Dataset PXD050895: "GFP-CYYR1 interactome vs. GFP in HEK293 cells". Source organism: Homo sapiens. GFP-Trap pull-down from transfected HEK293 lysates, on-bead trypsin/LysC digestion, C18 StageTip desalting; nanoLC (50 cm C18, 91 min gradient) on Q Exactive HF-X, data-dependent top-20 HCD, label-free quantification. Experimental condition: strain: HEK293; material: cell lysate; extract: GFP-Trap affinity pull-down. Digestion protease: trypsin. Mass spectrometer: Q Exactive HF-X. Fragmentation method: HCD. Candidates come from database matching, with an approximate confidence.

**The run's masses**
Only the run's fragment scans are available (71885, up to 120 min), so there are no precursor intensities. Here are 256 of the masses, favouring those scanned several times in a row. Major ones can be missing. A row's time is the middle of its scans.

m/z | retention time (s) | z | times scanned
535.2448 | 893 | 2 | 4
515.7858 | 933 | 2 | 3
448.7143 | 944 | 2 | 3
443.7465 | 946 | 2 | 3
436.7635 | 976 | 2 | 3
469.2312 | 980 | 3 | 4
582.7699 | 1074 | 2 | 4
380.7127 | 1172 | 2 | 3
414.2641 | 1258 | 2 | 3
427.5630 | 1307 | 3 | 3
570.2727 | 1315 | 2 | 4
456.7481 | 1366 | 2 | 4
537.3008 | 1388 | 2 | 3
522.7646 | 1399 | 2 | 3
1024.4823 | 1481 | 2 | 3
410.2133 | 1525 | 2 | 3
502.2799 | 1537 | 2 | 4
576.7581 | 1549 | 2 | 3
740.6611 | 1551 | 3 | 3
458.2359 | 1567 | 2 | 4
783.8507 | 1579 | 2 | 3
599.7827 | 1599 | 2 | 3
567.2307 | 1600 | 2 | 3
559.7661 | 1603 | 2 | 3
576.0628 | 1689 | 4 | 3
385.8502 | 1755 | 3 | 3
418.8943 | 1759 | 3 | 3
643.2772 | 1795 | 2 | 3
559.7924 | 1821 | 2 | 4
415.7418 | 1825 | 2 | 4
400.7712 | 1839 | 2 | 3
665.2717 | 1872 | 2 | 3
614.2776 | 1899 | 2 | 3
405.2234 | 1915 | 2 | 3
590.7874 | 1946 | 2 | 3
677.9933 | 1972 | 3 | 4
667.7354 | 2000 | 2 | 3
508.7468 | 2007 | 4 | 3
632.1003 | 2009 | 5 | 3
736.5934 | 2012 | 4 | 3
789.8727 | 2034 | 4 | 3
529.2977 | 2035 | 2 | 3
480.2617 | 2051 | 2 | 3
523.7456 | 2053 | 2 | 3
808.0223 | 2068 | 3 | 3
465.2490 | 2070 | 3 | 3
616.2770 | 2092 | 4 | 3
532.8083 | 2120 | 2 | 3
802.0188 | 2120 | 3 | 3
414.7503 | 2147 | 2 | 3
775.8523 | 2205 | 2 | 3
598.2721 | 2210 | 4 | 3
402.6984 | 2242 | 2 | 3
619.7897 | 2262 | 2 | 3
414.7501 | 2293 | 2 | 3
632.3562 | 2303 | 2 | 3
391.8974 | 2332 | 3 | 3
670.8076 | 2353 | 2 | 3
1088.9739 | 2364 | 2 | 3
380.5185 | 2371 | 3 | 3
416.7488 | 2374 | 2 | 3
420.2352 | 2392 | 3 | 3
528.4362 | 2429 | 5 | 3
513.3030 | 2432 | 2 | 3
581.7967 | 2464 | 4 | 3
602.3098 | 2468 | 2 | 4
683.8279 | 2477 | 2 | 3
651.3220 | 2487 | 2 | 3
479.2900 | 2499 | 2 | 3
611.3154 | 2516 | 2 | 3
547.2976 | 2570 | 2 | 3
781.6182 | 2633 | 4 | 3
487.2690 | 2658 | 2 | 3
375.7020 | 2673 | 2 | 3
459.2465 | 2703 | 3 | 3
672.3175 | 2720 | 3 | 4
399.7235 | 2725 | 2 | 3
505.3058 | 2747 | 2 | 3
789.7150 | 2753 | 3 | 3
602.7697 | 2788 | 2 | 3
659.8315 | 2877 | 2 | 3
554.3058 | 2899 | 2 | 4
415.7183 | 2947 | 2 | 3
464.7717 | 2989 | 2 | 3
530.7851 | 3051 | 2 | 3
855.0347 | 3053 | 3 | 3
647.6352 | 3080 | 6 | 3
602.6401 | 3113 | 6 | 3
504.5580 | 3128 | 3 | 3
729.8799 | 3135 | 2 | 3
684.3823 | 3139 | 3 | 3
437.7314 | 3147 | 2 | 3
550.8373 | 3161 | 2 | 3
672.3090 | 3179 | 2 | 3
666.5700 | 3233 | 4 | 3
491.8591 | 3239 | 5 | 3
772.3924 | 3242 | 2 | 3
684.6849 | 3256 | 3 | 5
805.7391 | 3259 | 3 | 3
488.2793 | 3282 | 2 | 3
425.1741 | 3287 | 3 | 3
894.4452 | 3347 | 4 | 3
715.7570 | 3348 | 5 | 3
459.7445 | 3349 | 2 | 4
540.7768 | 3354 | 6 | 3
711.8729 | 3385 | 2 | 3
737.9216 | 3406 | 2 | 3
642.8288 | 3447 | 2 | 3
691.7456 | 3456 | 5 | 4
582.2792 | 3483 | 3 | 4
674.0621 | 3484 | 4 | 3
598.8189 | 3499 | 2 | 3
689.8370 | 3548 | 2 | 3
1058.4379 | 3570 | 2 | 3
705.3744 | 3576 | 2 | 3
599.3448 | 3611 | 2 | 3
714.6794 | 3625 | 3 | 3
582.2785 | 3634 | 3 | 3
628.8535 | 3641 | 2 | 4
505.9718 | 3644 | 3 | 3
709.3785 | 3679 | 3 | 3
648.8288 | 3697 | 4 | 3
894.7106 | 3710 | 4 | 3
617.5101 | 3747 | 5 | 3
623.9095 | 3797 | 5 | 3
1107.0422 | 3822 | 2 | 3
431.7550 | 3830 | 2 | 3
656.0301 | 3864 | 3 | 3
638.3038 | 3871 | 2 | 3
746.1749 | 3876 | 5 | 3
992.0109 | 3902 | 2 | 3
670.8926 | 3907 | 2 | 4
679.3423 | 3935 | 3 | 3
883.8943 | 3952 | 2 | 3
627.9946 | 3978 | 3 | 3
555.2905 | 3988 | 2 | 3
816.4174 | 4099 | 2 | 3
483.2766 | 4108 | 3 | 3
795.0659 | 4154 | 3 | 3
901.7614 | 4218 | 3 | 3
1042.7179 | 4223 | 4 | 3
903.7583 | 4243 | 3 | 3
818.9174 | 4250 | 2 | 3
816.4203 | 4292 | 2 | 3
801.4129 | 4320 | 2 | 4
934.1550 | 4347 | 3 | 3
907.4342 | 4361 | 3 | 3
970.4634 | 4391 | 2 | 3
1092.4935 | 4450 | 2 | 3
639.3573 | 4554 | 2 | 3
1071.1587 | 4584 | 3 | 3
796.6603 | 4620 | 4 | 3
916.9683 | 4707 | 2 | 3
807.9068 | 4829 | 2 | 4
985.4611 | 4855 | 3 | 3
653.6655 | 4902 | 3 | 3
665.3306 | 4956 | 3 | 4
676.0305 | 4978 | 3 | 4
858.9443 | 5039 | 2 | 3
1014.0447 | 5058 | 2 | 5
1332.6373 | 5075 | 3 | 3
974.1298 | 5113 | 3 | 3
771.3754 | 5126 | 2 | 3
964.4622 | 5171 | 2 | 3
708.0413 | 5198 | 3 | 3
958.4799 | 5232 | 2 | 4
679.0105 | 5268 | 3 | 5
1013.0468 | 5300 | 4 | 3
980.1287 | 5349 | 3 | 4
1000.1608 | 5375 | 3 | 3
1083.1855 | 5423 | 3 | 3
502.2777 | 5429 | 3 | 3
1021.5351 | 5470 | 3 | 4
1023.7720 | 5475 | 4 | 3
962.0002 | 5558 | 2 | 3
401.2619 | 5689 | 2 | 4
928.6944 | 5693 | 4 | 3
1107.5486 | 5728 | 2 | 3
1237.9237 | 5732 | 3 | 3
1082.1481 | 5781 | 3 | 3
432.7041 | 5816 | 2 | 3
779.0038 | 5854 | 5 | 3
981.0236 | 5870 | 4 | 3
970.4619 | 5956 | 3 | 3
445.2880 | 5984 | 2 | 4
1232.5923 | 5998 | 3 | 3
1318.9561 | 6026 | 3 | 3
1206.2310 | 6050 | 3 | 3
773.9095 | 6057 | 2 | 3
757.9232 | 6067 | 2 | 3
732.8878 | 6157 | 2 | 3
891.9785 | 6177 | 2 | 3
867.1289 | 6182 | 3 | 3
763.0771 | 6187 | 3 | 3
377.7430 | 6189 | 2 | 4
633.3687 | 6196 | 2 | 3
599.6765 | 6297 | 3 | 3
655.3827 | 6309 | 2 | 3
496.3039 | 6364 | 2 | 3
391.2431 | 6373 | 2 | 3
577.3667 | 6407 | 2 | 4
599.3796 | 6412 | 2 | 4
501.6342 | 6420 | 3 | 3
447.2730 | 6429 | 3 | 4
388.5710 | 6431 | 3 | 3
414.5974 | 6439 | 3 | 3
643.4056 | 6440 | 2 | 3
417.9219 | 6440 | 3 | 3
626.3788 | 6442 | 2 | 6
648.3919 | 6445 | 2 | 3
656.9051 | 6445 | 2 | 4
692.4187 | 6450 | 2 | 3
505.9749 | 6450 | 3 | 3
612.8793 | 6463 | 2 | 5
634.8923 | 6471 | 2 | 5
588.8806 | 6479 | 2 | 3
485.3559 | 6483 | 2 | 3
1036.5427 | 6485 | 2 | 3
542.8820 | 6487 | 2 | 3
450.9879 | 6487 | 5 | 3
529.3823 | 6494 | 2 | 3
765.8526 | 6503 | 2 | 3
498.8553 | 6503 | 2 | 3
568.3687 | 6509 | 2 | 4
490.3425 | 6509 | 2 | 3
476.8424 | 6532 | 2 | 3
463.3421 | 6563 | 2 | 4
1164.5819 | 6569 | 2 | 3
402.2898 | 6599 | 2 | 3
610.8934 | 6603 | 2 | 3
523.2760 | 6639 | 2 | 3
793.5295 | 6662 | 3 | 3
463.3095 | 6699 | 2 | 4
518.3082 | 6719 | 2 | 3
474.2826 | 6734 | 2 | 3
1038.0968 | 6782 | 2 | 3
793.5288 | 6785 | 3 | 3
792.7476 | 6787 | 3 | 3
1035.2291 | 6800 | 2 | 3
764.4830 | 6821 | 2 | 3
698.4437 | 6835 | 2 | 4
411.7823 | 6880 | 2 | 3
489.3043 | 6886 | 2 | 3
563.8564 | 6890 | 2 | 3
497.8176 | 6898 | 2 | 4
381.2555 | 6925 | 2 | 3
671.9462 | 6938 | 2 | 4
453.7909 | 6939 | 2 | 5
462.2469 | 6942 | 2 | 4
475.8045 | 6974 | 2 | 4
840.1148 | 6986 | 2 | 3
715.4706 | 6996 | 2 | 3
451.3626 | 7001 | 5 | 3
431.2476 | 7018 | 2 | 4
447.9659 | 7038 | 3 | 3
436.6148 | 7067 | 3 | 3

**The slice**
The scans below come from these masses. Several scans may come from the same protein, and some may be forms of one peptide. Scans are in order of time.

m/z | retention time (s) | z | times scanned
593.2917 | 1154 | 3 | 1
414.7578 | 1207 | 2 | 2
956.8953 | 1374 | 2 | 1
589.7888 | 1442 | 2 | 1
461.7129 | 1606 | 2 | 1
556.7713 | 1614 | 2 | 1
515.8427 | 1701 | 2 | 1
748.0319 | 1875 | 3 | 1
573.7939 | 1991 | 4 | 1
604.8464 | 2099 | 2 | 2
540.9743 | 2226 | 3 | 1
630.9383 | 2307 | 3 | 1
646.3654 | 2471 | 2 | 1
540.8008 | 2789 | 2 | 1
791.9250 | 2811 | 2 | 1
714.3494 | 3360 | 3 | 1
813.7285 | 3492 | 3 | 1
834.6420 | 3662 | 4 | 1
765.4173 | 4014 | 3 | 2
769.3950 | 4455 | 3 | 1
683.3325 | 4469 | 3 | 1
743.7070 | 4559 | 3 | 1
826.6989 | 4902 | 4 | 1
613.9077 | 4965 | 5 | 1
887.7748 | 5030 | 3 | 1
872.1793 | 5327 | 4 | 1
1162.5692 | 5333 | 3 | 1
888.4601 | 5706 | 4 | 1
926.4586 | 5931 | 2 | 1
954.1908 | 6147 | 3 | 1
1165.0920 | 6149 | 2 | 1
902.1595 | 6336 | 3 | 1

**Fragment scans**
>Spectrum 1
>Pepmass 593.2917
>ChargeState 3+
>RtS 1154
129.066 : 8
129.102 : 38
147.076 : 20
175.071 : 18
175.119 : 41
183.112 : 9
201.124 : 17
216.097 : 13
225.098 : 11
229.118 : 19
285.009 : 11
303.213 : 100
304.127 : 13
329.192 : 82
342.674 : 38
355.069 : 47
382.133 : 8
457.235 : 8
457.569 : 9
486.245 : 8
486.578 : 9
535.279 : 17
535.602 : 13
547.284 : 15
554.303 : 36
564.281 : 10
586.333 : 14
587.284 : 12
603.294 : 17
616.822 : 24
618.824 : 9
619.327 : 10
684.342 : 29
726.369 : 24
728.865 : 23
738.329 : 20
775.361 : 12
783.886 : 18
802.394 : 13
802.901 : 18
Assigned peaks:
147.08	a2
175.07	b2
175.12	y1
225.10	int(SH)
303.21	y2
304.13	b3-H2O
342.67	y5^2+
382.13	int(HED)
486.25	y12^3+
486.58	y12^3+ isotope
547.28	y4
564.28	y14^3+
587.28	precursor-H2O^3+
616.82	y10^2+
684.34	y5
728.87	y12^2+
738.33	b13^2+
Rank 1: SSFSHYSGLKHEDKR
Assignment confidence: 99%

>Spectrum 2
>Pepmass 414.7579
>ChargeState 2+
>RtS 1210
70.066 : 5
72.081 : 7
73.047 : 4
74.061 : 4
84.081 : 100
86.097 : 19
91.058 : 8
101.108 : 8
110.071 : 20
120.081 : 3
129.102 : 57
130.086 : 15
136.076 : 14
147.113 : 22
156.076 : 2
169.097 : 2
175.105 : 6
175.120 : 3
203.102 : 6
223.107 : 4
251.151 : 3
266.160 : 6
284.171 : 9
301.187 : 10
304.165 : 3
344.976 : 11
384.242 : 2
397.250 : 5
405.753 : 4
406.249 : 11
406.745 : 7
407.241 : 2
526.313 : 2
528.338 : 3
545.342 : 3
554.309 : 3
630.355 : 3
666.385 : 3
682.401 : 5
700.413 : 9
Assigned peaks:
72.08	Imm-V
84.08	Imm-K-NH3
86.10	Imm-L/I
101.11	a1
110.07	Imm-H
120.08	Imm-F
129.10	y1-H2O
130.09	y1-NH3
147.11	y1
169.10	b2-NH3
266.16	y2-H2O
284.17	y2
304.17	int(GFV)
397.25	y3
405.75	precursor-H2O^2+
545.34	b5
682.40	b6
700.41	y6
Rank 1: KGFVLHK
Assignment confidence: 99%

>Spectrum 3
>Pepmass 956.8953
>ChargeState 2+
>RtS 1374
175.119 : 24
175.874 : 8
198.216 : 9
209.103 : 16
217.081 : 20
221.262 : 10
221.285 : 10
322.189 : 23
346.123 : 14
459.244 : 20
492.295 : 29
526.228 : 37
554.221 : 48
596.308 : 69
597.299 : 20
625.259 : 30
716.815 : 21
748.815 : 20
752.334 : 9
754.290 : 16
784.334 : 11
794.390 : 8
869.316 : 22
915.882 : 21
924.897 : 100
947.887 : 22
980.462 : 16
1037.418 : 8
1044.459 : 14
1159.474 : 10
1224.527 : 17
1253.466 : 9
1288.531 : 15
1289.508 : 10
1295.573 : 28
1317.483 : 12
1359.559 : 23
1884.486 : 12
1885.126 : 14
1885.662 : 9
Assigned peaks:
175.12	y1
209.10	int(AH)
217.08	b2
322.19	y2
346.12	b3
459.24	y3
554.22	b5
596.31	y4
625.26	b6
716.82	y12-CH4SO^2+
748.82	y12^2+
752.33	y13-CH4SO^2+
754.29	b7
784.33	y13^2+
869.32	b8
924.90	precursor-CH4SO^2+
947.89	precursor-H2O^2+
980.46	y8-CH4SO
1037.42	b10-H2O
1044.46	y8
1159.47	y9
1224.53	y10-CH4SO
1288.53	y10
1295.57	y11-CH4SO
1317.48	b12
1359.56	y11
Rank 1: SEEAHAEDSVM(+15.99)DHHFR
Assignment confidence: 99%

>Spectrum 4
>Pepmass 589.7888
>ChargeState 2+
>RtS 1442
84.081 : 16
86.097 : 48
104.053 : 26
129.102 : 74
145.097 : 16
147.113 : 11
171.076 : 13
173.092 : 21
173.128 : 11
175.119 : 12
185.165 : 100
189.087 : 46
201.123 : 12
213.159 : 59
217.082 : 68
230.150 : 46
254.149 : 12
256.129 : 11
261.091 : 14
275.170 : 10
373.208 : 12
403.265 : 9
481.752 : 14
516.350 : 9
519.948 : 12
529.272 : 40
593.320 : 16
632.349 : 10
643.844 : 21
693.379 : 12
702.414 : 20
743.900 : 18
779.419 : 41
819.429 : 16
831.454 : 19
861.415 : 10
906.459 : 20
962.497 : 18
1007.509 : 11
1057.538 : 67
Assigned peaks:
84.08	Imm-K-NH3
86.10	Imm-L/I
104.05	Imm-M
129.10	y1-H2O
147.11	y1
189.09	a2
217.08	b2
275.17	y3
403.27	y4
481.75	y9^2+
516.35	y5
702.41	y7
831.45	y8
962.50	y9
Rank 1: SEMEADIKAGK
Assignment confidence: 99%

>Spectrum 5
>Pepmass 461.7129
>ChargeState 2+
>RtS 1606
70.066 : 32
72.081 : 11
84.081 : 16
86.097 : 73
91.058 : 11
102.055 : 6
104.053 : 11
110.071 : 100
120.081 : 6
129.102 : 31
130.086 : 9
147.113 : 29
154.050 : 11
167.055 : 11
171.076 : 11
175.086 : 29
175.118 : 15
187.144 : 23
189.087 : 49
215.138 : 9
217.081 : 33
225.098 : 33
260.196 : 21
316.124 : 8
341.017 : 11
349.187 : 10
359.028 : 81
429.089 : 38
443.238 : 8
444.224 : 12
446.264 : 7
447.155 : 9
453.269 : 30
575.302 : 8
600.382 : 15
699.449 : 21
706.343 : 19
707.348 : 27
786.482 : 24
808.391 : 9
Compared with scan 4, the neutral mass is about 256.15 Da lighter. Recurring here: that scan's b2 and y1. Moved by the same mass: that scan's y5 to 260.20 (y2 here), y7 to 446.26 (y4 here), y8 to 575.30 (y5 here), y9 to 706.34 (y6 here).
Assigned peaks:
84.08	Imm-K-NH3
86.10	Imm-L/I
102.06	Imm-E
104.05	Imm-M
129.10	y1-H2O
130.09	y1-NH3
147.11	y1
189.09	a2
217.08	b2
260.20	y2
446.26	y4
447.16	int(MEAD)
575.30	y5
706.34	y6
Rank 1: SEMEADIK
Assignment confidence: 99%

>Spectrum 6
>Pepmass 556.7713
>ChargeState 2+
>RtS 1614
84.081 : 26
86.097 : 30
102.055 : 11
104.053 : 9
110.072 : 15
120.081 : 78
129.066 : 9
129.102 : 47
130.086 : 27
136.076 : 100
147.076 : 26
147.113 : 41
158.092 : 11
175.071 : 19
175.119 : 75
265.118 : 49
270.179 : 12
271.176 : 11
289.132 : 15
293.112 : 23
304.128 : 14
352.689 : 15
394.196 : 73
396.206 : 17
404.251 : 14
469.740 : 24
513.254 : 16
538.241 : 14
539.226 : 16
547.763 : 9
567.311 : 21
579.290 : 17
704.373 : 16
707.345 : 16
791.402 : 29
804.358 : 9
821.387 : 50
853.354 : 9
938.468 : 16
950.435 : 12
Assigned peaks:
84.08	Imm-K-NH3
86.10	Imm-L/I
110.07	Imm-H
120.08	Imm-F
129.10	y1-H2O
130.09	y1-NH3
136.08	Imm-Y
147.08	a2
147.11	y1
175.07	b2
304.13	b3-H2O
352.69	y6^2+
396.21	y7^2+
404.25	y4
469.74	y8^2+
513.25	y9^2+
547.76	precursor-H2O^2+
567.31	y5
704.37	y6
791.40	y7
853.35	b8
938.47	y8
Rank 1: SSFSHYSGLK
Assignment confidence: 99%
Probable co-eluting peptide: YENGAFQER [z=2] - y1 175.12, b2 293.11, y4 579.29, y6 707.35, y7 821.39, y8 950.44

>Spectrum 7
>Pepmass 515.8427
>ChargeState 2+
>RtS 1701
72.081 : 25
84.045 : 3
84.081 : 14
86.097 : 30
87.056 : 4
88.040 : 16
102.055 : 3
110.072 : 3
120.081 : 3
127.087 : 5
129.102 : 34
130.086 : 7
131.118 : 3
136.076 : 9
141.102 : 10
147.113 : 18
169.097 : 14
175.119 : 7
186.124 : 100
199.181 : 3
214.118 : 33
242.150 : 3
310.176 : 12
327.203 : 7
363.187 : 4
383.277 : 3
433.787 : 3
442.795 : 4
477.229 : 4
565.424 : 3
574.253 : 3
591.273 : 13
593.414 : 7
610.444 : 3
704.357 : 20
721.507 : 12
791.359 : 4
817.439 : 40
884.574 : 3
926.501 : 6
Assigned peaks:
84.08	Imm-K-NH3
86.10	Imm-L/I
129.10	y1-H2O
130.09	y1-NH3
136.08	Imm-Y
147.11	y1
310.18	y2
383.28	b3
433.79	b7-H2O^2+
442.80	b7^2+
593.41	b5
721.51	b6
884.57	b7
Rank 1: RLIPIKYK
Assignment confidence: 99%
Probable co-eluting peptide: NVLLNNSEK [z=2] - b2 214.12, b3 327.20, y3 363.19, y4 477.23, y5 591.27, y6 704.36, y7 817.44

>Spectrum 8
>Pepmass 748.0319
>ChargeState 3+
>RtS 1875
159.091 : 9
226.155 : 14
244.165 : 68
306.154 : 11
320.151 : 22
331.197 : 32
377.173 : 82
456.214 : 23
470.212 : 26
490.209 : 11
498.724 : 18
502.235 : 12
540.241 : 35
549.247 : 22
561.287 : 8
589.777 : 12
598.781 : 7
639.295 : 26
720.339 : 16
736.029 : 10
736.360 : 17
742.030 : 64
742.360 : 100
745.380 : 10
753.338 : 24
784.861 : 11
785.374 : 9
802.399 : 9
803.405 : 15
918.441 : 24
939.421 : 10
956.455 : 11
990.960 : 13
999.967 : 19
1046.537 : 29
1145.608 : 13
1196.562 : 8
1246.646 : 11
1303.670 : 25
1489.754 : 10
Assigned peaks:
159.09	Imm-W
226.16	y2-H2O
244.17	y2
320.15	b7^2+
331.20	y3
377.17	b8^2+
470.21	b9^2+
490.21	b10-NH3^2+
498.72	b10^2+
502.24	b6
540.24	b11-H2O^2+
549.25	b11^2+
561.29	y5
589.78	b12-H2O^2+
598.78	b12^2+
639.30	b7
720.34	b14^2+
742.03	precursor-H2O^3+
742.36	precursor-NH3^3+
745.38	y13^2+
753.34	b8
784.86	b15^2+
802.40	y14^2+
918.44	y8
939.42	b9
956.46	b18^2+
990.96	b19-H2O^2+
999.97	b19^2+
1046.54	y9
1145.61	y10
1196.56	b12
1246.65	y11
1303.67	y12
1489.75	y13
Rank 1: RGGSGSHNWGTVKDELTESPK
Assignment confidence: 99%

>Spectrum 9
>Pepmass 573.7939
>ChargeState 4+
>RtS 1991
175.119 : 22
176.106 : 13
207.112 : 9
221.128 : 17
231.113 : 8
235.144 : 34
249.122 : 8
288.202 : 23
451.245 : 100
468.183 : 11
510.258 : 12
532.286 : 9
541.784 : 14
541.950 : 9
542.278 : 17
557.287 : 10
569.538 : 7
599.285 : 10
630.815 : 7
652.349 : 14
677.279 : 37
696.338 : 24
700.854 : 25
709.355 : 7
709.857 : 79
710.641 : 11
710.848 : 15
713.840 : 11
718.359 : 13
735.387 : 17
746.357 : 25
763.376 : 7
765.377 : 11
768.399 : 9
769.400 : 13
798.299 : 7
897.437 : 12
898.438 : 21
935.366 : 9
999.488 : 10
Assigned peaks:
175.12	y1
221.13	y4-NH3^2+
451.25	y9^2+
569.54	precursor-NH3^4+
696.34	b12^2+
Rank 1: (-17.03)-QQQEEAEKPLQVAAVDSSVPR
Assignment confidence: 50%
Alternative assignments: none of these, probability 50%

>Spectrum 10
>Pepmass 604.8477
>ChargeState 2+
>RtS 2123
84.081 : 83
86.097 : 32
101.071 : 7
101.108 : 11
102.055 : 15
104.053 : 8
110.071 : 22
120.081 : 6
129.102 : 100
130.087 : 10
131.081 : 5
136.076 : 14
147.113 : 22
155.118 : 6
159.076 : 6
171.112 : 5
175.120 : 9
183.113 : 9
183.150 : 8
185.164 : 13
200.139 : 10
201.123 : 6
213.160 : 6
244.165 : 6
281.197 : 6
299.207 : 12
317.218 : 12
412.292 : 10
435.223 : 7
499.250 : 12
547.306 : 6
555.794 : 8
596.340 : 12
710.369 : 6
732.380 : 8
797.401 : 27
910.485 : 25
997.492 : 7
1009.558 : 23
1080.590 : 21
Assigned peaks:
84.08	Imm-K-NH3
86.10	Imm-L/I
101.11	a1
102.06	Imm-E
129.10	y1-H2O
130.09	y1-NH3
136.08	Imm-Y
147.11	y1
171.11	int(AV)
183.11	b2-NH3
185.16	int(VI-CO)
200.14	b2
201.12	int(IS)
213.16	int(VI)
281.20	b3-H2O
299.21	b3
317.22	y3
412.29	b4
547.31	y5
596.34	precursor-NH3^2+
710.37	y6
797.40	y7
910.49	y8
1009.56	y9
1080.59	y10
Rank 1: KAVISYTEGLK
Assignment confidence: 99%

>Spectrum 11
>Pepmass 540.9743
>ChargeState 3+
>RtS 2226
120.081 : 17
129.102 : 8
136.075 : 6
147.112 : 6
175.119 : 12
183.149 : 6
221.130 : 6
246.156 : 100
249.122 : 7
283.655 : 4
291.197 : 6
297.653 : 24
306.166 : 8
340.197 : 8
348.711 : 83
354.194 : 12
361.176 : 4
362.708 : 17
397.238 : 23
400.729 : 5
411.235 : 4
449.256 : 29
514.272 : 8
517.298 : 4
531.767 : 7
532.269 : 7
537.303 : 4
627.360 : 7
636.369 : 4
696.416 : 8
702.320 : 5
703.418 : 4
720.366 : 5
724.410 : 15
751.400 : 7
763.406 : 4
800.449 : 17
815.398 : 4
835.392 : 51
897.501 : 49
Assigned peaks:
129.10	y1-H2O
147.11	y1
297.65	b5-NH3^2+
306.17	b5^2+
340.20	int(KNP)
354.19	b6-NH3^2+
362.71	b6^2+
400.73	y8^2+
411.24	b7^2+
449.26	y9^2+
514.27	b4
517.30	y5
537.30	int(PPSVGV)
696.42	a6
724.41	b6
800.45	y8
897.50	y9
Rank 1: DRKNPLPPSVGVVDK
Assignment confidence: 90%

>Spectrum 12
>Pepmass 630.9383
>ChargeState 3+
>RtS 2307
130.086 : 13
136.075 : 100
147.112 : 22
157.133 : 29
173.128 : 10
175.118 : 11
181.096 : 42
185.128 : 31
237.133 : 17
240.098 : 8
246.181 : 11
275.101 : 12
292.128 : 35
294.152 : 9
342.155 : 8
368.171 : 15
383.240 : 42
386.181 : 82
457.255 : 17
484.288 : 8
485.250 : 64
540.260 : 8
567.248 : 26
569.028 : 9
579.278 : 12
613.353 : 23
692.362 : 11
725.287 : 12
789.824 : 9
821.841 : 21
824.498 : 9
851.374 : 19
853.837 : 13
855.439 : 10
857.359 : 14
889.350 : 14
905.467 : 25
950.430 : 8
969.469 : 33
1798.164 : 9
Assigned peaks:
130.09	y1-NH3
136.08	Imm-Y
147.11	y1
157.13	a2
185.13	b2
725.29	y12^2+
821.84	y14-CH4SO^2+
853.84	y14^2+
857.36	y15-CH4SO^2+
889.35	y15^2+
Rank 1: LAEQAERYDDM(+15.99)ATCMK
Assignment confidence: 45%
Alternative assignments: LAEQAERYDDMATCM(+15.99)K, probability 45%
The site of the modification is ambiguous.

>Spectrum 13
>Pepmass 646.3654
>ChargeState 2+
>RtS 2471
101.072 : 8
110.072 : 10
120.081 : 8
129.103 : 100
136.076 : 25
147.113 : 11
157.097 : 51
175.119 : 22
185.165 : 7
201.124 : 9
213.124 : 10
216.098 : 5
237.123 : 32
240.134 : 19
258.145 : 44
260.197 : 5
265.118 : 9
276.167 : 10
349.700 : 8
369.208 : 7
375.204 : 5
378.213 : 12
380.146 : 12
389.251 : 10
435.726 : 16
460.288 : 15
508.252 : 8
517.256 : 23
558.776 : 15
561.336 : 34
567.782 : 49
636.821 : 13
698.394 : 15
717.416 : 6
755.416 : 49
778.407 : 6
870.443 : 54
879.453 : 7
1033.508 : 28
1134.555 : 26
Assigned peaks:
175.12	y1
185.17	a2
276.17	y2
778.41	y8
879.45	y9
Rank 1: LVTVTTSVGTGTR
Assignment confidence: 90%

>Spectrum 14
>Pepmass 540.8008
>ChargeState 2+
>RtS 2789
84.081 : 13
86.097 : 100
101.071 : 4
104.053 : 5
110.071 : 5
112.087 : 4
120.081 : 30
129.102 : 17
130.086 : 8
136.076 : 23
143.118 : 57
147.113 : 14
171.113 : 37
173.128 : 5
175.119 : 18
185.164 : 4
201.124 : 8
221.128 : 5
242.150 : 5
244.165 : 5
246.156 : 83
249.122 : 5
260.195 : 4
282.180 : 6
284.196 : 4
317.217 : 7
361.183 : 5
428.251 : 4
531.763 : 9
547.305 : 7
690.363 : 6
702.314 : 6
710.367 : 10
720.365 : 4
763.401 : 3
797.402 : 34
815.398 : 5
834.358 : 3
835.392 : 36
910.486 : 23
Compared with scan 10, this peptide measures about 128.09 Da lighter. The peaks in common include that scan's y1, y3, y5, y6, y7 and y8. Moved by the same mass: that scan's b3 to 171.11 (b2 here), b4 to 284.20 (b3 here).
Assigned peaks:
84.08	Imm-K-NH3
86.10	Imm-L/I
129.10	y1-H2O
130.09	y1-NH3
136.08	Imm-Y
143.12	a2
147.11	y1
171.11	b2
173.13	int(IS-CO)
201.12	int(IS)
260.20	y2
284.20	b3
317.22	y3
428.25	y4-H2O
547.31	y5
710.37	y6
797.40	y7
910.49	y8
Rank 1: AVISYTEGLK
Assignment confidence: 99%

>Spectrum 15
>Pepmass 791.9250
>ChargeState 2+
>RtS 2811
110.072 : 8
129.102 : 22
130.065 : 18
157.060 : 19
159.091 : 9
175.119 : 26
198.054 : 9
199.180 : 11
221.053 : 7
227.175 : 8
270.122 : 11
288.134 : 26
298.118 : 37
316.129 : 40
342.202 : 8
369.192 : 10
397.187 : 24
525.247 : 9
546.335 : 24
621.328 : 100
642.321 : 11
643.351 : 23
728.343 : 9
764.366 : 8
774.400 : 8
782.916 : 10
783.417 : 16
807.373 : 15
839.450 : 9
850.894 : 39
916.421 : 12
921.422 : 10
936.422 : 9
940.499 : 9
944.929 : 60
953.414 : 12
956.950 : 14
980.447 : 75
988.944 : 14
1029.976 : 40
Assigned peaks:
159.09	Imm-W
175.12	y1
199.18	a2
227.18	b2
342.20	b3
621.33	y12^2+
643.35	y7
782.92	precursor-H2O^2+
783.42	precursor-NH3^2+
839.45	y9-NH3
940.50	b8
Rank 1: LLDAWQGRPGASVGR
Assignment confidence: 90%

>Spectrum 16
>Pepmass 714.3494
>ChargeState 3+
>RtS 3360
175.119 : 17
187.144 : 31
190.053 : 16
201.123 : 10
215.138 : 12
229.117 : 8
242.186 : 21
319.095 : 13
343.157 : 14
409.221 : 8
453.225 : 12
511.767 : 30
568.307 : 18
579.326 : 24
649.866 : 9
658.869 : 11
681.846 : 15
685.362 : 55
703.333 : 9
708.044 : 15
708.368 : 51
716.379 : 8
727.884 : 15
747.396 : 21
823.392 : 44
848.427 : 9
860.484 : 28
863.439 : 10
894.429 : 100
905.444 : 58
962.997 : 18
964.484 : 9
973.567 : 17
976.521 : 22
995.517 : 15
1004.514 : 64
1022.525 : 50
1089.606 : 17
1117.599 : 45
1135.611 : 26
Assigned peaks:
201.12	a2
229.12	b2
343.16	b3
863.44	y7
964.48	y8
Rank 1: VENTRWDYLTQVEKECK
Assignment confidence: 90%

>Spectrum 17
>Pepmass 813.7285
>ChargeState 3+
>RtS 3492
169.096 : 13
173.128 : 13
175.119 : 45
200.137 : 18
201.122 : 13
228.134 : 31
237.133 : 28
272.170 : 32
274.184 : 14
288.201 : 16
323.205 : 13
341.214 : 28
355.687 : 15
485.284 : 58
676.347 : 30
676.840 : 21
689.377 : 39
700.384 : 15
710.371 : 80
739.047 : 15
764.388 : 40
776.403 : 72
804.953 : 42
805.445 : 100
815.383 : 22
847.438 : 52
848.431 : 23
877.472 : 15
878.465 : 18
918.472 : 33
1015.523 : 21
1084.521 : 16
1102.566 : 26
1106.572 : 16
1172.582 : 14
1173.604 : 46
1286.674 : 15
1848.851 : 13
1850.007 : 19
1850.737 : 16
Assigned peaks:
175.12	y1
272.17	y2
355.69	y6^2+
710.37	y6
1084.52	b21^2+
1106.57	y9
Rank 1: AWAAEHGAGPQAEGPWLPGFHPR
Assignment confidence: 60%
Alternative assignments: none of these, probability 40%

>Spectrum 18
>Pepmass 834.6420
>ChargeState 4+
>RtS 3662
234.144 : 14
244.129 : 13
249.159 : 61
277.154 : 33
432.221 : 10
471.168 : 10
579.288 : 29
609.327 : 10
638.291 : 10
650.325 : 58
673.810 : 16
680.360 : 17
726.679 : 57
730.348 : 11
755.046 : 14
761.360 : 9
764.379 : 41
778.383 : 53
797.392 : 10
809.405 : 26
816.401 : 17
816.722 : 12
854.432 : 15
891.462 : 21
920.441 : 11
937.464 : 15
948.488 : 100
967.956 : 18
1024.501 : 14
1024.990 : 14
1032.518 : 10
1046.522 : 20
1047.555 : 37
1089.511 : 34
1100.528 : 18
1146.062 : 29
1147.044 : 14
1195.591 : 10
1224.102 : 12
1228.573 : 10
Assigned peaks:
234.14	y2
249.16	a2
277.15	b2
609.33	y5
680.36	y6
809.41	y7
920.44	y8-NH3
937.46	y8
1100.53	y9
1228.57	y11
Rank 1: YLAEVACGDDRKQTIDNSQGAYQEAFDISK
Assignment confidence: 90%
Probable co-eluting peptide: KDPQGLGLHFYKHGEPEEDIVGLQAFQER [z=4] - b2 244.13, y3 432.22, y4 579.29, y5 650.33, y6 778.38, y7 891.46, y8 948.49, y9 1047.56

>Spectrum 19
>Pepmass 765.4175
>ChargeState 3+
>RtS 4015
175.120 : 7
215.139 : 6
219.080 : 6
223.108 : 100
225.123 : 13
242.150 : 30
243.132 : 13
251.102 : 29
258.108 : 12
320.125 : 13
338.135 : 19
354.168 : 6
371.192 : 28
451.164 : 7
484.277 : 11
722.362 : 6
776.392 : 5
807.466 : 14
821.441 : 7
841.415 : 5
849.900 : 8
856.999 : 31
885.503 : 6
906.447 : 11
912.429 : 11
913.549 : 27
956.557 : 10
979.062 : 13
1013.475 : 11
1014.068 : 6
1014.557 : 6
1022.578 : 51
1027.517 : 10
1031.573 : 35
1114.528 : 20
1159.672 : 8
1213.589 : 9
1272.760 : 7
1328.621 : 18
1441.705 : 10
Assigned peaks:
219.08	int(SM)
223.11	a2
251.10	b2
320.13	b3-H2O
338.14	b3
451.16	b4-H2O
807.47	y15^2+
821.44	y8
857.00	y16^2+
913.55	y17^2+
979.06	y18^2+
1014.07	y19-NH3^2+
1014.56	y10-NH3
1022.58	y19^2+
1031.57	y10
1159.67	y11
1272.76	y12
Rank 1: SYSMIVNNLLKPISVEGSSKK
Assignment confidence: 90%

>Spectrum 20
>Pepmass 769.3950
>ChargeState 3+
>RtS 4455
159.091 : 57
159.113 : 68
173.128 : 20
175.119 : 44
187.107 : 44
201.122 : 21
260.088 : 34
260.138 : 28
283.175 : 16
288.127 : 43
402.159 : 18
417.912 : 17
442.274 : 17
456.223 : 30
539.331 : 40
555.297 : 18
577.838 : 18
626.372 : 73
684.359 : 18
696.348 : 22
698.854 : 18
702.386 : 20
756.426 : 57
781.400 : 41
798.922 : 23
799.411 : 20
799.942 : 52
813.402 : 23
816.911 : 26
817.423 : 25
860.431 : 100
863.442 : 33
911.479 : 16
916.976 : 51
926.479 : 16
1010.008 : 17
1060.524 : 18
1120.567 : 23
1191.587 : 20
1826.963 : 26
Assigned peaks:
159.09	Imm-W
159.11	a2
173.13	int(VT-CO)
175.12	y1
187.11	b2
201.12	int(VT)
456.22	b4-H2O
684.36	y6
696.35	y13^2+
781.40	y15^2+
813.40	y7
816.91	y16^2+
860.43	y17^2+
916.98	y18^2+
926.48	y8
1010.01	y19^2+
1060.52	y20^2+
1120.57	y10
1191.59	y11
Rank 1: SVTWISAGLAEAGHLEGHCLVR
Assignment confidence: 99%

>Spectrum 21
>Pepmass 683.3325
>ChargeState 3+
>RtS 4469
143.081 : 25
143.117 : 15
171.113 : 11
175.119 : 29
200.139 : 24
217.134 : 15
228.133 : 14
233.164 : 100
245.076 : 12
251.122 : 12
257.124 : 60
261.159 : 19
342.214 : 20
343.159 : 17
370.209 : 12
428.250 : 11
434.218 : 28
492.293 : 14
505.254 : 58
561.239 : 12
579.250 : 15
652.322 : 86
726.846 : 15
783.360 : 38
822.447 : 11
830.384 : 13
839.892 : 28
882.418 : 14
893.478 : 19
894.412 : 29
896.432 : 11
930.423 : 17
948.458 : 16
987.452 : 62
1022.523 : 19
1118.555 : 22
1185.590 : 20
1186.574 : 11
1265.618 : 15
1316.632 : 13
Assigned peaks:
143.08	b2
143.12	int(IG-CO)
171.11	int(IG)
175.12	y1
200.14	int(NI-CO)
228.13	int(NI)
257.12	b3
342.21	a4
370.21	b4
434.22	y4
505.25	y5
579.25	int(PEHNT)
652.32	y6
726.85	y13^2+
783.36	y7
830.38	b8-NH3
839.89	y15^2+
896.43	y16^2+
930.42	y8
948.46	b9
987.45	y9
1118.56	b11
1265.62	b12
Rank 1: AANIPEHNTIGFMFACVGR
Assignment confidence: 99%

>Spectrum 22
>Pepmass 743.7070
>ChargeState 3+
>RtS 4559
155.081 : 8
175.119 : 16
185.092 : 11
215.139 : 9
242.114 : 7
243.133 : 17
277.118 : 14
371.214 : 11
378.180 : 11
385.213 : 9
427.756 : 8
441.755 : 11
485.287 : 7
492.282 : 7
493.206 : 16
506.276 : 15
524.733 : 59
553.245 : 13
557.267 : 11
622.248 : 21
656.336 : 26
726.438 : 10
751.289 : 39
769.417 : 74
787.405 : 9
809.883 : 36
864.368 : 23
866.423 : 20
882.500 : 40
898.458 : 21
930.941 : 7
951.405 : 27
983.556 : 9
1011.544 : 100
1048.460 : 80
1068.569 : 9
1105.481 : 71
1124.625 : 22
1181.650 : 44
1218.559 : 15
Assigned peaks:
155.08	int(GP)
185.09	int(PS)
215.14	int(LE-CO)
242.11	int(GPS)
243.13	int(LE)
378.18	y3
385.21	b7^2+
441.76	b8^2+
493.21	y4
506.28	b9^2+
524.73	y9^2+
553.25	y10^2+
557.27	b5
622.25	y5
656.34	b6
751.29	y6
769.42	b7
864.37	y7
882.50	b8
951.41	y8
983.56	a9
1011.54	b9
1048.46	y9
1105.48	y10
1124.63	b10
1181.65	b11
1218.56	y11
Rank 1: LGRDDVLLELGPSIEEDCQK
Assignment confidence: 99%

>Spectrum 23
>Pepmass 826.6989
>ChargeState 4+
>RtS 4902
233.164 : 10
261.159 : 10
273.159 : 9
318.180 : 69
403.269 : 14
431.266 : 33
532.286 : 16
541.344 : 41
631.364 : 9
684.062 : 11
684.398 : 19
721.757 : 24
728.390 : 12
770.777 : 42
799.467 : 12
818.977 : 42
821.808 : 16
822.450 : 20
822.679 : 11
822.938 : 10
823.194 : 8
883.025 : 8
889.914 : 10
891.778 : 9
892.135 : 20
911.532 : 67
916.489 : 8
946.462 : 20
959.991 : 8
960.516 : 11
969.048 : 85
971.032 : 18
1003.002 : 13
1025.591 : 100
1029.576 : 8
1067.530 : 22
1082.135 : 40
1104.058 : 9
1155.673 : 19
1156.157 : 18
Assigned peaks:
532.29	b5
631.36	b6
684.40	b13-H2O^2+
822.45	precursor-NH3^4+
892.14	b25^3+
916.49	b9
959.99	y17^2+
1029.58	b10
1104.06	b21^2+
Rank 1: (-17.03)-QGLLHVGDIIKEVNGHEVGNNPKELQELLK
Assignment confidence: 60%
Alternative assignments: none of these, probability 40%

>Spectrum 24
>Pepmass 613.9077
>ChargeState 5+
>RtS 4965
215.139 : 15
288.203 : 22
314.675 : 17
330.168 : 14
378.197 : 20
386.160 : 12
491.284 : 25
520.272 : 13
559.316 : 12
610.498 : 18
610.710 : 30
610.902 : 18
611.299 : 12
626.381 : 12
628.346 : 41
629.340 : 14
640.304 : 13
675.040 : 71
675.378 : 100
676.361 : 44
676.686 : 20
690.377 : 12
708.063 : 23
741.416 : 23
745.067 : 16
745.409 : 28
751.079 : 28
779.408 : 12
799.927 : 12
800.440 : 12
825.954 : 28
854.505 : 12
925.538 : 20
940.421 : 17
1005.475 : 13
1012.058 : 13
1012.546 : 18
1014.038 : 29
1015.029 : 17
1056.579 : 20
Assigned peaks:
314.68	y6^2+
378.20	y4
491.28	y5
610.50	precursor-NH3^5+
628.35	y6
741.42	y7
854.51	y8
925.54	y9
940.42	b16-NH3^2+
1005.48	b17^2+
1056.58	y10
Rank 1: KCNEVKDDDLFHSYTTIMALIHLGSSK
Assignment confidence: 90%

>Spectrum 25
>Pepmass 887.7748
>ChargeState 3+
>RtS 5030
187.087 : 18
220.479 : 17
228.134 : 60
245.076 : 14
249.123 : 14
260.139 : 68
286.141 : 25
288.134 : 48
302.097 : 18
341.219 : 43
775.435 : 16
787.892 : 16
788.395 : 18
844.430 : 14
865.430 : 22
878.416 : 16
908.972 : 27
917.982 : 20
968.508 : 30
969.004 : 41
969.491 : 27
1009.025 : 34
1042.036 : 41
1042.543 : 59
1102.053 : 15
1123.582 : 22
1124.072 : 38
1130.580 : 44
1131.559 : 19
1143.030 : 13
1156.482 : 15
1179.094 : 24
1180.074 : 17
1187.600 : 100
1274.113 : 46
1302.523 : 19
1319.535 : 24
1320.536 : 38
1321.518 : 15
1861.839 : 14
Assigned peaks:
260.14	a2
288.13	b2
775.44	y6
908.97	y16^2+
1009.03	y18^2+
1102.05	y20^2+
1130.58	y21^2+
1179.09	y22-NH3^2+
1187.60	y22^2+
Rank 1: TWNGGESLSLAEVANELDTETLRR
Assignment confidence: 90%

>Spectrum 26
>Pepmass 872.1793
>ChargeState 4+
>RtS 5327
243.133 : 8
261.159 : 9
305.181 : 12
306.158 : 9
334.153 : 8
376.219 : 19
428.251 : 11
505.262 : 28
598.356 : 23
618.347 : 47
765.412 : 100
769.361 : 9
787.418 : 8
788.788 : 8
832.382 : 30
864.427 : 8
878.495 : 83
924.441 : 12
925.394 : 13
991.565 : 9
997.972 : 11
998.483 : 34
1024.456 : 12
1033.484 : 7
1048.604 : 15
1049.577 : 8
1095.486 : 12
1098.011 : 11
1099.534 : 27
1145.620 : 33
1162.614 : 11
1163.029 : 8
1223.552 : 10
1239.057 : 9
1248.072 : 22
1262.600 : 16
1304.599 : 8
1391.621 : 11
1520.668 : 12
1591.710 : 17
Assigned peaks:
243.13	int(LE)
261.16	int(LF)
305.18	y3
376.22	y4
505.26	y5
618.35	y6
765.41	y7
832.38	b22^3+
878.50	y8
924.44	b16^2+
991.57	y9
997.97	b17^2+
998.48	b9
1033.48	b18^2+
1048.60	y10
1098.01	b19^2+
1099.53	b10
1145.62	y11-NH3
1239.06	b22-H2O^2+
1248.07	b22^2+
1262.60	b11
1304.60	b23^2+
1391.62	b12
1520.67	b13
1591.71	b14
Rank 1: ADLEAQRDVTYEEAKQFAEENGLLFLEASAK
Assignment confidence: 99%

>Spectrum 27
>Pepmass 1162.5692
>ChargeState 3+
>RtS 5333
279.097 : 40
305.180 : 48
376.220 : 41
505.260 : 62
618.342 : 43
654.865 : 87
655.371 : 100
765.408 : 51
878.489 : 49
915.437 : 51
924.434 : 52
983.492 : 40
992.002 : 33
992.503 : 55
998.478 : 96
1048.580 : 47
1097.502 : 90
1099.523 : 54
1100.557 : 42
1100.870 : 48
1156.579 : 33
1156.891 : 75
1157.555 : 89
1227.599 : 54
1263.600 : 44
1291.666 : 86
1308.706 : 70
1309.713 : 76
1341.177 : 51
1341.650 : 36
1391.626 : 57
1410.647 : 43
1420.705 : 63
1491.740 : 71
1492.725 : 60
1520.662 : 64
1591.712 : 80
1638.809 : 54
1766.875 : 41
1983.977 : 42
Same neutral mass as scan 26, in a different charge state and at about the same time. Shared peaks include that scan's b16^2+, y3, y4, y5, y6, y7, y8 and y10.
Assigned peaks:
305.18	y3
376.22	y4
505.26	y5
618.34	y6
765.41	y7
878.49	y8
915.44	b16-H2O^2+
924.43	b16^2+
983.49	y18^2+
998.48	b9
1048.58	y10
1099.52	b10
1156.58	precursor-H2O^3+
1156.89	precursor-NH3^3+
1291.67	y12
1391.63	b12
1420.71	y13
1491.74	y14
1520.66	b13
1591.71	b14
1638.81	y15
1766.88	y16
Rank 1: ADLEAQRDVTYEEAKQFAEENGLLFLEASAK
Assignment confidence: 99%

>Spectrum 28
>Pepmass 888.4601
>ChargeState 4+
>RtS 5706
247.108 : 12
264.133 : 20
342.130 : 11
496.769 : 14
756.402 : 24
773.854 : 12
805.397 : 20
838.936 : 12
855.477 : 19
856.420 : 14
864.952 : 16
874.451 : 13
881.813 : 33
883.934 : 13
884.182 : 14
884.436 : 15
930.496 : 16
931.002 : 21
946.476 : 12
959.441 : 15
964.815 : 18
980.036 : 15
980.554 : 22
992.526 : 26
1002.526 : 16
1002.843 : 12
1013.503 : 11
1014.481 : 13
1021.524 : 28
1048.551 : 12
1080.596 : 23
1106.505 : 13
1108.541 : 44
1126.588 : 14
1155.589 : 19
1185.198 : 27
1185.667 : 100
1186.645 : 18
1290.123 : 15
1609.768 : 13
Assigned peaks:
342.13	int(PDE)
496.77	y8^2+
756.40	y6
805.40	y13^2+
855.48	y7
883.93	precursor-NH3^4+
884.18	precursor-NH3^4+ isotope
884.44	precursor-NH3^4+ 2nd isotope
964.82	y24^3+
992.53	y8
1002.53	y25^3+
1021.52	y26^3+
1108.54	y29^3+
1155.59	y9
1290.12	y21^2+
Rank 1: IICSAGLSLLAEERQENLPDEIYHVYSFALR selected as M+1
Assignment confidence: 90%

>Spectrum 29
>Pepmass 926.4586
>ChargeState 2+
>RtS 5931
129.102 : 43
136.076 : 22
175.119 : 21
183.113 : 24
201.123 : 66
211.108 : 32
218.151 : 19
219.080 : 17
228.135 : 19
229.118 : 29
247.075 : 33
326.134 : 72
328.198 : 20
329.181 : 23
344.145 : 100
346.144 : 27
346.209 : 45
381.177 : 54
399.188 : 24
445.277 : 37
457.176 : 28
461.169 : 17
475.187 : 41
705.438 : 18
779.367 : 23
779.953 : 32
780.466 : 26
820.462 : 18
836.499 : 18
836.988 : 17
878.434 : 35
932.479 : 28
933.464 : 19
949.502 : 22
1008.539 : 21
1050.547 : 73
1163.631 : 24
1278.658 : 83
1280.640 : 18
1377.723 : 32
Assigned peaks:
129.10	y1-H2O
201.12	a2
211.11	b2-H2O
218.15	y2
219.08	int(DM-CO)
228.14	int(VQ)
229.12	b2
247.08	int(DM)
326.13	b3-H2O
328.20	y3-H2O
329.18	y3-NH3
344.15	b3
346.14	int(VDM)
346.21	y3
445.28	y4
457.18	b4-H2O
461.17	int(DMVD)
475.19	b4
705.44	y6
820.46	y7
932.48	y8-NH3
949.50	y8
1050.55	y9
1163.63	y10
1278.66	y11
1377.72	y12
Rank 1: EVDMVDITEDFLVQAK
Assignment confidence: 99%

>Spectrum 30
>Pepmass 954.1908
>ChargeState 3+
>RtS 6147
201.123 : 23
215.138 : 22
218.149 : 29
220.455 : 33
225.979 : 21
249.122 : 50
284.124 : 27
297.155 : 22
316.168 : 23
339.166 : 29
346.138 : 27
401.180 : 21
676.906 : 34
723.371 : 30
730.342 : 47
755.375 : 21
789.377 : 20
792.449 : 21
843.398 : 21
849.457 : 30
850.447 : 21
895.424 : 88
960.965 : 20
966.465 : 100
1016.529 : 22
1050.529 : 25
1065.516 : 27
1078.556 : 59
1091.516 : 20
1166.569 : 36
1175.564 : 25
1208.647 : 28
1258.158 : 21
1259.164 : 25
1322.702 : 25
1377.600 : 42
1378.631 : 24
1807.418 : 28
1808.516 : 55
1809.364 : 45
Assigned peaks:
201.12	y2-NH3
218.15	y2
676.91	b11^2+
849.46	b14^2+
1050.53	y9
1078.56	b18^2+
1208.65	b20^2+
1258.16	b21^2+
Rank 1: RLLLPLFREVDMVDITEDFLVQAK
Assignment confidence: 90%

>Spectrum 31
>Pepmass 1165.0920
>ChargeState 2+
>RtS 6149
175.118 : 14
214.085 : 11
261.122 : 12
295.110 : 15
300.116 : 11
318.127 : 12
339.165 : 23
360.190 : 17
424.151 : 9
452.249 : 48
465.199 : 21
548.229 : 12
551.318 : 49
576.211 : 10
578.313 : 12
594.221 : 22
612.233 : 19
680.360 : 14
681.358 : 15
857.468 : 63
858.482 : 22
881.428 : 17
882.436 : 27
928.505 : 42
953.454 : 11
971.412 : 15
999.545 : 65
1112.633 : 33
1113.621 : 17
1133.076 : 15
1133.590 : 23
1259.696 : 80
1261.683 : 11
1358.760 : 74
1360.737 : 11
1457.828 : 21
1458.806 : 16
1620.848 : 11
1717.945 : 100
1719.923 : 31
Assigned peaks:
175.12	y1
261.12	int(PY)
295.11	int(FM(+15.99))
300.12	b3-H2O
318.13	b3
360.19	int(PYV)
424.15	int(EFM(+15.99))
465.20	b4
548.23	b5-CH4SO
594.22	b5-H2O
612.23	b5
857.47	y7
928.51	y8
971.41	b8
999.55	y9
1112.63	y10
1259.70	y11
1358.76	y12
1457.83	y13
1717.95	y15
Rank 1: TSEFM(+15.99)PYVVFIAAPELETLR
Assignment confidence: 99%

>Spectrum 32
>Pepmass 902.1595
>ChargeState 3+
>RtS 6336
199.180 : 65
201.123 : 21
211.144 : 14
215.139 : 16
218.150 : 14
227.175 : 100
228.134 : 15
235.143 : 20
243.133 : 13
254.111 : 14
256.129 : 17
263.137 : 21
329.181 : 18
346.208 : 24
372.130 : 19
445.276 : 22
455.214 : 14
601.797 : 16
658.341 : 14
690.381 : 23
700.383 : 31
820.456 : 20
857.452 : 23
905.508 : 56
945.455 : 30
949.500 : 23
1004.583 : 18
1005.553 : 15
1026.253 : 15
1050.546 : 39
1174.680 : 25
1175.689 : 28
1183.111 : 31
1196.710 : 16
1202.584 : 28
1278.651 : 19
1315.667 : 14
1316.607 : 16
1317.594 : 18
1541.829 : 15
Compared with scan 29, this peptide measures about 852.55 Da heavier. Shared peaks include that scan's y2, y3, y4, y7, y8, y9 and y11. Moved by the same mass: that scan's b3 to 1196.71 (b10 here).
Assigned peaks:
199.18	a2
201.12	y2-NH3
211.14	int(LP)
215.14	int(IT)
218.15	y2
227.18	b2
228.13	int(VQ)
329.18	y3-NH3
346.21	y3
445.28	y4
820.46	y7
949.50	y8
1050.55	y9
1183.11	y20^2+
1196.71	b10
1278.65	y11
1541.83	b13
Rank 1: LLLPLFREVDMVDITEDFLVQAK
Assignment confidence: 99%

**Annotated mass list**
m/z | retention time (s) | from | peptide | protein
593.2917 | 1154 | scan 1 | SSFSHYSGLKHEDKR | SERBP1
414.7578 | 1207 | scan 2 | KGFVLHK | SERBP1
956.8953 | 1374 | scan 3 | SEEAHAEDSVM(+15.99)DHHFR | SERBP1
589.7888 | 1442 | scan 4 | SEMEADIKAGK | PALS2
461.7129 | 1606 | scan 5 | SEMEADIK | PALS2
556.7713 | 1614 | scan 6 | SSFSHYSGLK | SERBP1
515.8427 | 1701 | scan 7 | RLIPIKYK | MYD88
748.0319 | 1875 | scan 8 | RGGSGSHNWGTVKDELTESPK | SERBP1
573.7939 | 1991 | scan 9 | (-17.03)-QQQEEAEKPLQVAAVDSSVPR (uncertain) | MYD88, if the peptide is right
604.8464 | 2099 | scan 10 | KAVISYTEGLK | TTC4
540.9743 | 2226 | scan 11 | DRKNPLPPSVGVVDK | SERBP1
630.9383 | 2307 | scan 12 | LAEQAERYDDM(+15.99)ATCMK (site uncertain) | YWHAQ
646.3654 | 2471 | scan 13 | LVTVTTSVGTGTR | TSC2
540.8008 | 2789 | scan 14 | AVISYTEGLK | TTC4
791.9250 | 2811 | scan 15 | LLDAWQGRPGASVGR | MYD88
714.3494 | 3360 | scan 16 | VENTRWDYLTQVEKECK | CACYBP
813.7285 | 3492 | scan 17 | AWAAEHGAGPQAEGPWLPGFHPR (uncertain) | TRMT44, if the peptide is right
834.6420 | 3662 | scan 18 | YLAEVACGDDRKQTIDNSQGAYQEAFDISK | YWHAQ
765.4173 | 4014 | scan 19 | SYSMIVNNLLKPISVEGSSKK | CACYBP
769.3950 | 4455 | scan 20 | SVTWISAGLAEAGHLEGHCLVR | FBXO22
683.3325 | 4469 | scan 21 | AANIPEHNTIGFMFACVGR | FBXO22
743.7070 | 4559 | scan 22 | LGRDDVLLELGPSIEEDCQK | MYD88
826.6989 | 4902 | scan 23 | (-17.03)-QGLLHVGDIIKEVNGHEVGNNPKELQELLK (uncertain) | PALS2, if the peptide is right
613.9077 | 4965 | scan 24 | KCNEVKDDDLFHSYTTIMALIHLGSSK | FBXO22
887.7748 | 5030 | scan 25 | TWNGGESLSLAEVANELDTETLRR | TRMT44
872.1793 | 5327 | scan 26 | ADLEAQRDVTYEEAKQFAEENGLLFLEASAK | RAB14
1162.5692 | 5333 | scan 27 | ADLEAQRDVTYEEAKQFAEENGLLFLEASAK | RAB14
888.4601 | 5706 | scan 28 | IICSAGLSLLAEERQENLPDEIYHVYSFALR selected as M+1 | NTMT1
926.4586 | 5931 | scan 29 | EVDMVDITEDFLVQAK | NTMT1
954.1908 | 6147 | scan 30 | RLLLPLFREVDMVDITEDFLVQAK | NTMT1
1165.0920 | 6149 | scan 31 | TSEFM(+15.99)PYVVFIAAPELETLR | PALS2
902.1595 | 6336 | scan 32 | LLLPLFREVDMVDITEDFLVQAK | NTMT1

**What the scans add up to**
- Scans 1, 2, 3, 6, 8 and 11: 6 peptides of SERPINE1 mRNA-binding protein 1 (SERBP1, Q8NC51). These scans cover residues 77-91, 202-236, 321-327 and 330-345 of its 408 residues.
- Scans 4, 5 and 31: 3 peptides of Protein PALS2 (PALS2, Q9NZW5). These scans cover residues 393-403 and 446-465 of its 540 residues. Scan 23 may belong here too.
- Scans 7, 15 and 22: 3 peptides of Myeloid differentiation primary response protein MyD88 (MYD88, Q99836). These scans cover residues 74-88, 96-115 and 251-258 of its 296 residues. Scan 9 may belong here too.
- Scans 10 and 14: 2 peptides of Tetratricopeptide repeat protein 4 (TTC4, O95801). These scans cover residues 97-107 of its 387 residues.
- Scans 12 and 18: 2 peptides of 14-3-3 protein theta (YWHAQ, P27348). These scans cover residues 12-27 and 128-157 of its 245 residues.
- Scans 16 and 19: 2 peptides of Calcyclin-binding protein (CACYBP, Q9HB71). These scans cover residues 124-144 and 158-174 of its 228 residues.
- Scans 20, 21 and 24: 3 peptides of F-box only protein 22 (FBXO22, Q8NEZ5). These scans cover residues 65-86, 311-329 and 377-403 of its 403 residues.
- Scans 28, 29, 30 and 32: 4 peptides of N-terminal Xaa-Pro-Lys N-methyltransferase 1 (NTMT1, Q9BV86). These scans cover residues 78-101 and 193-223 of its 223 residues.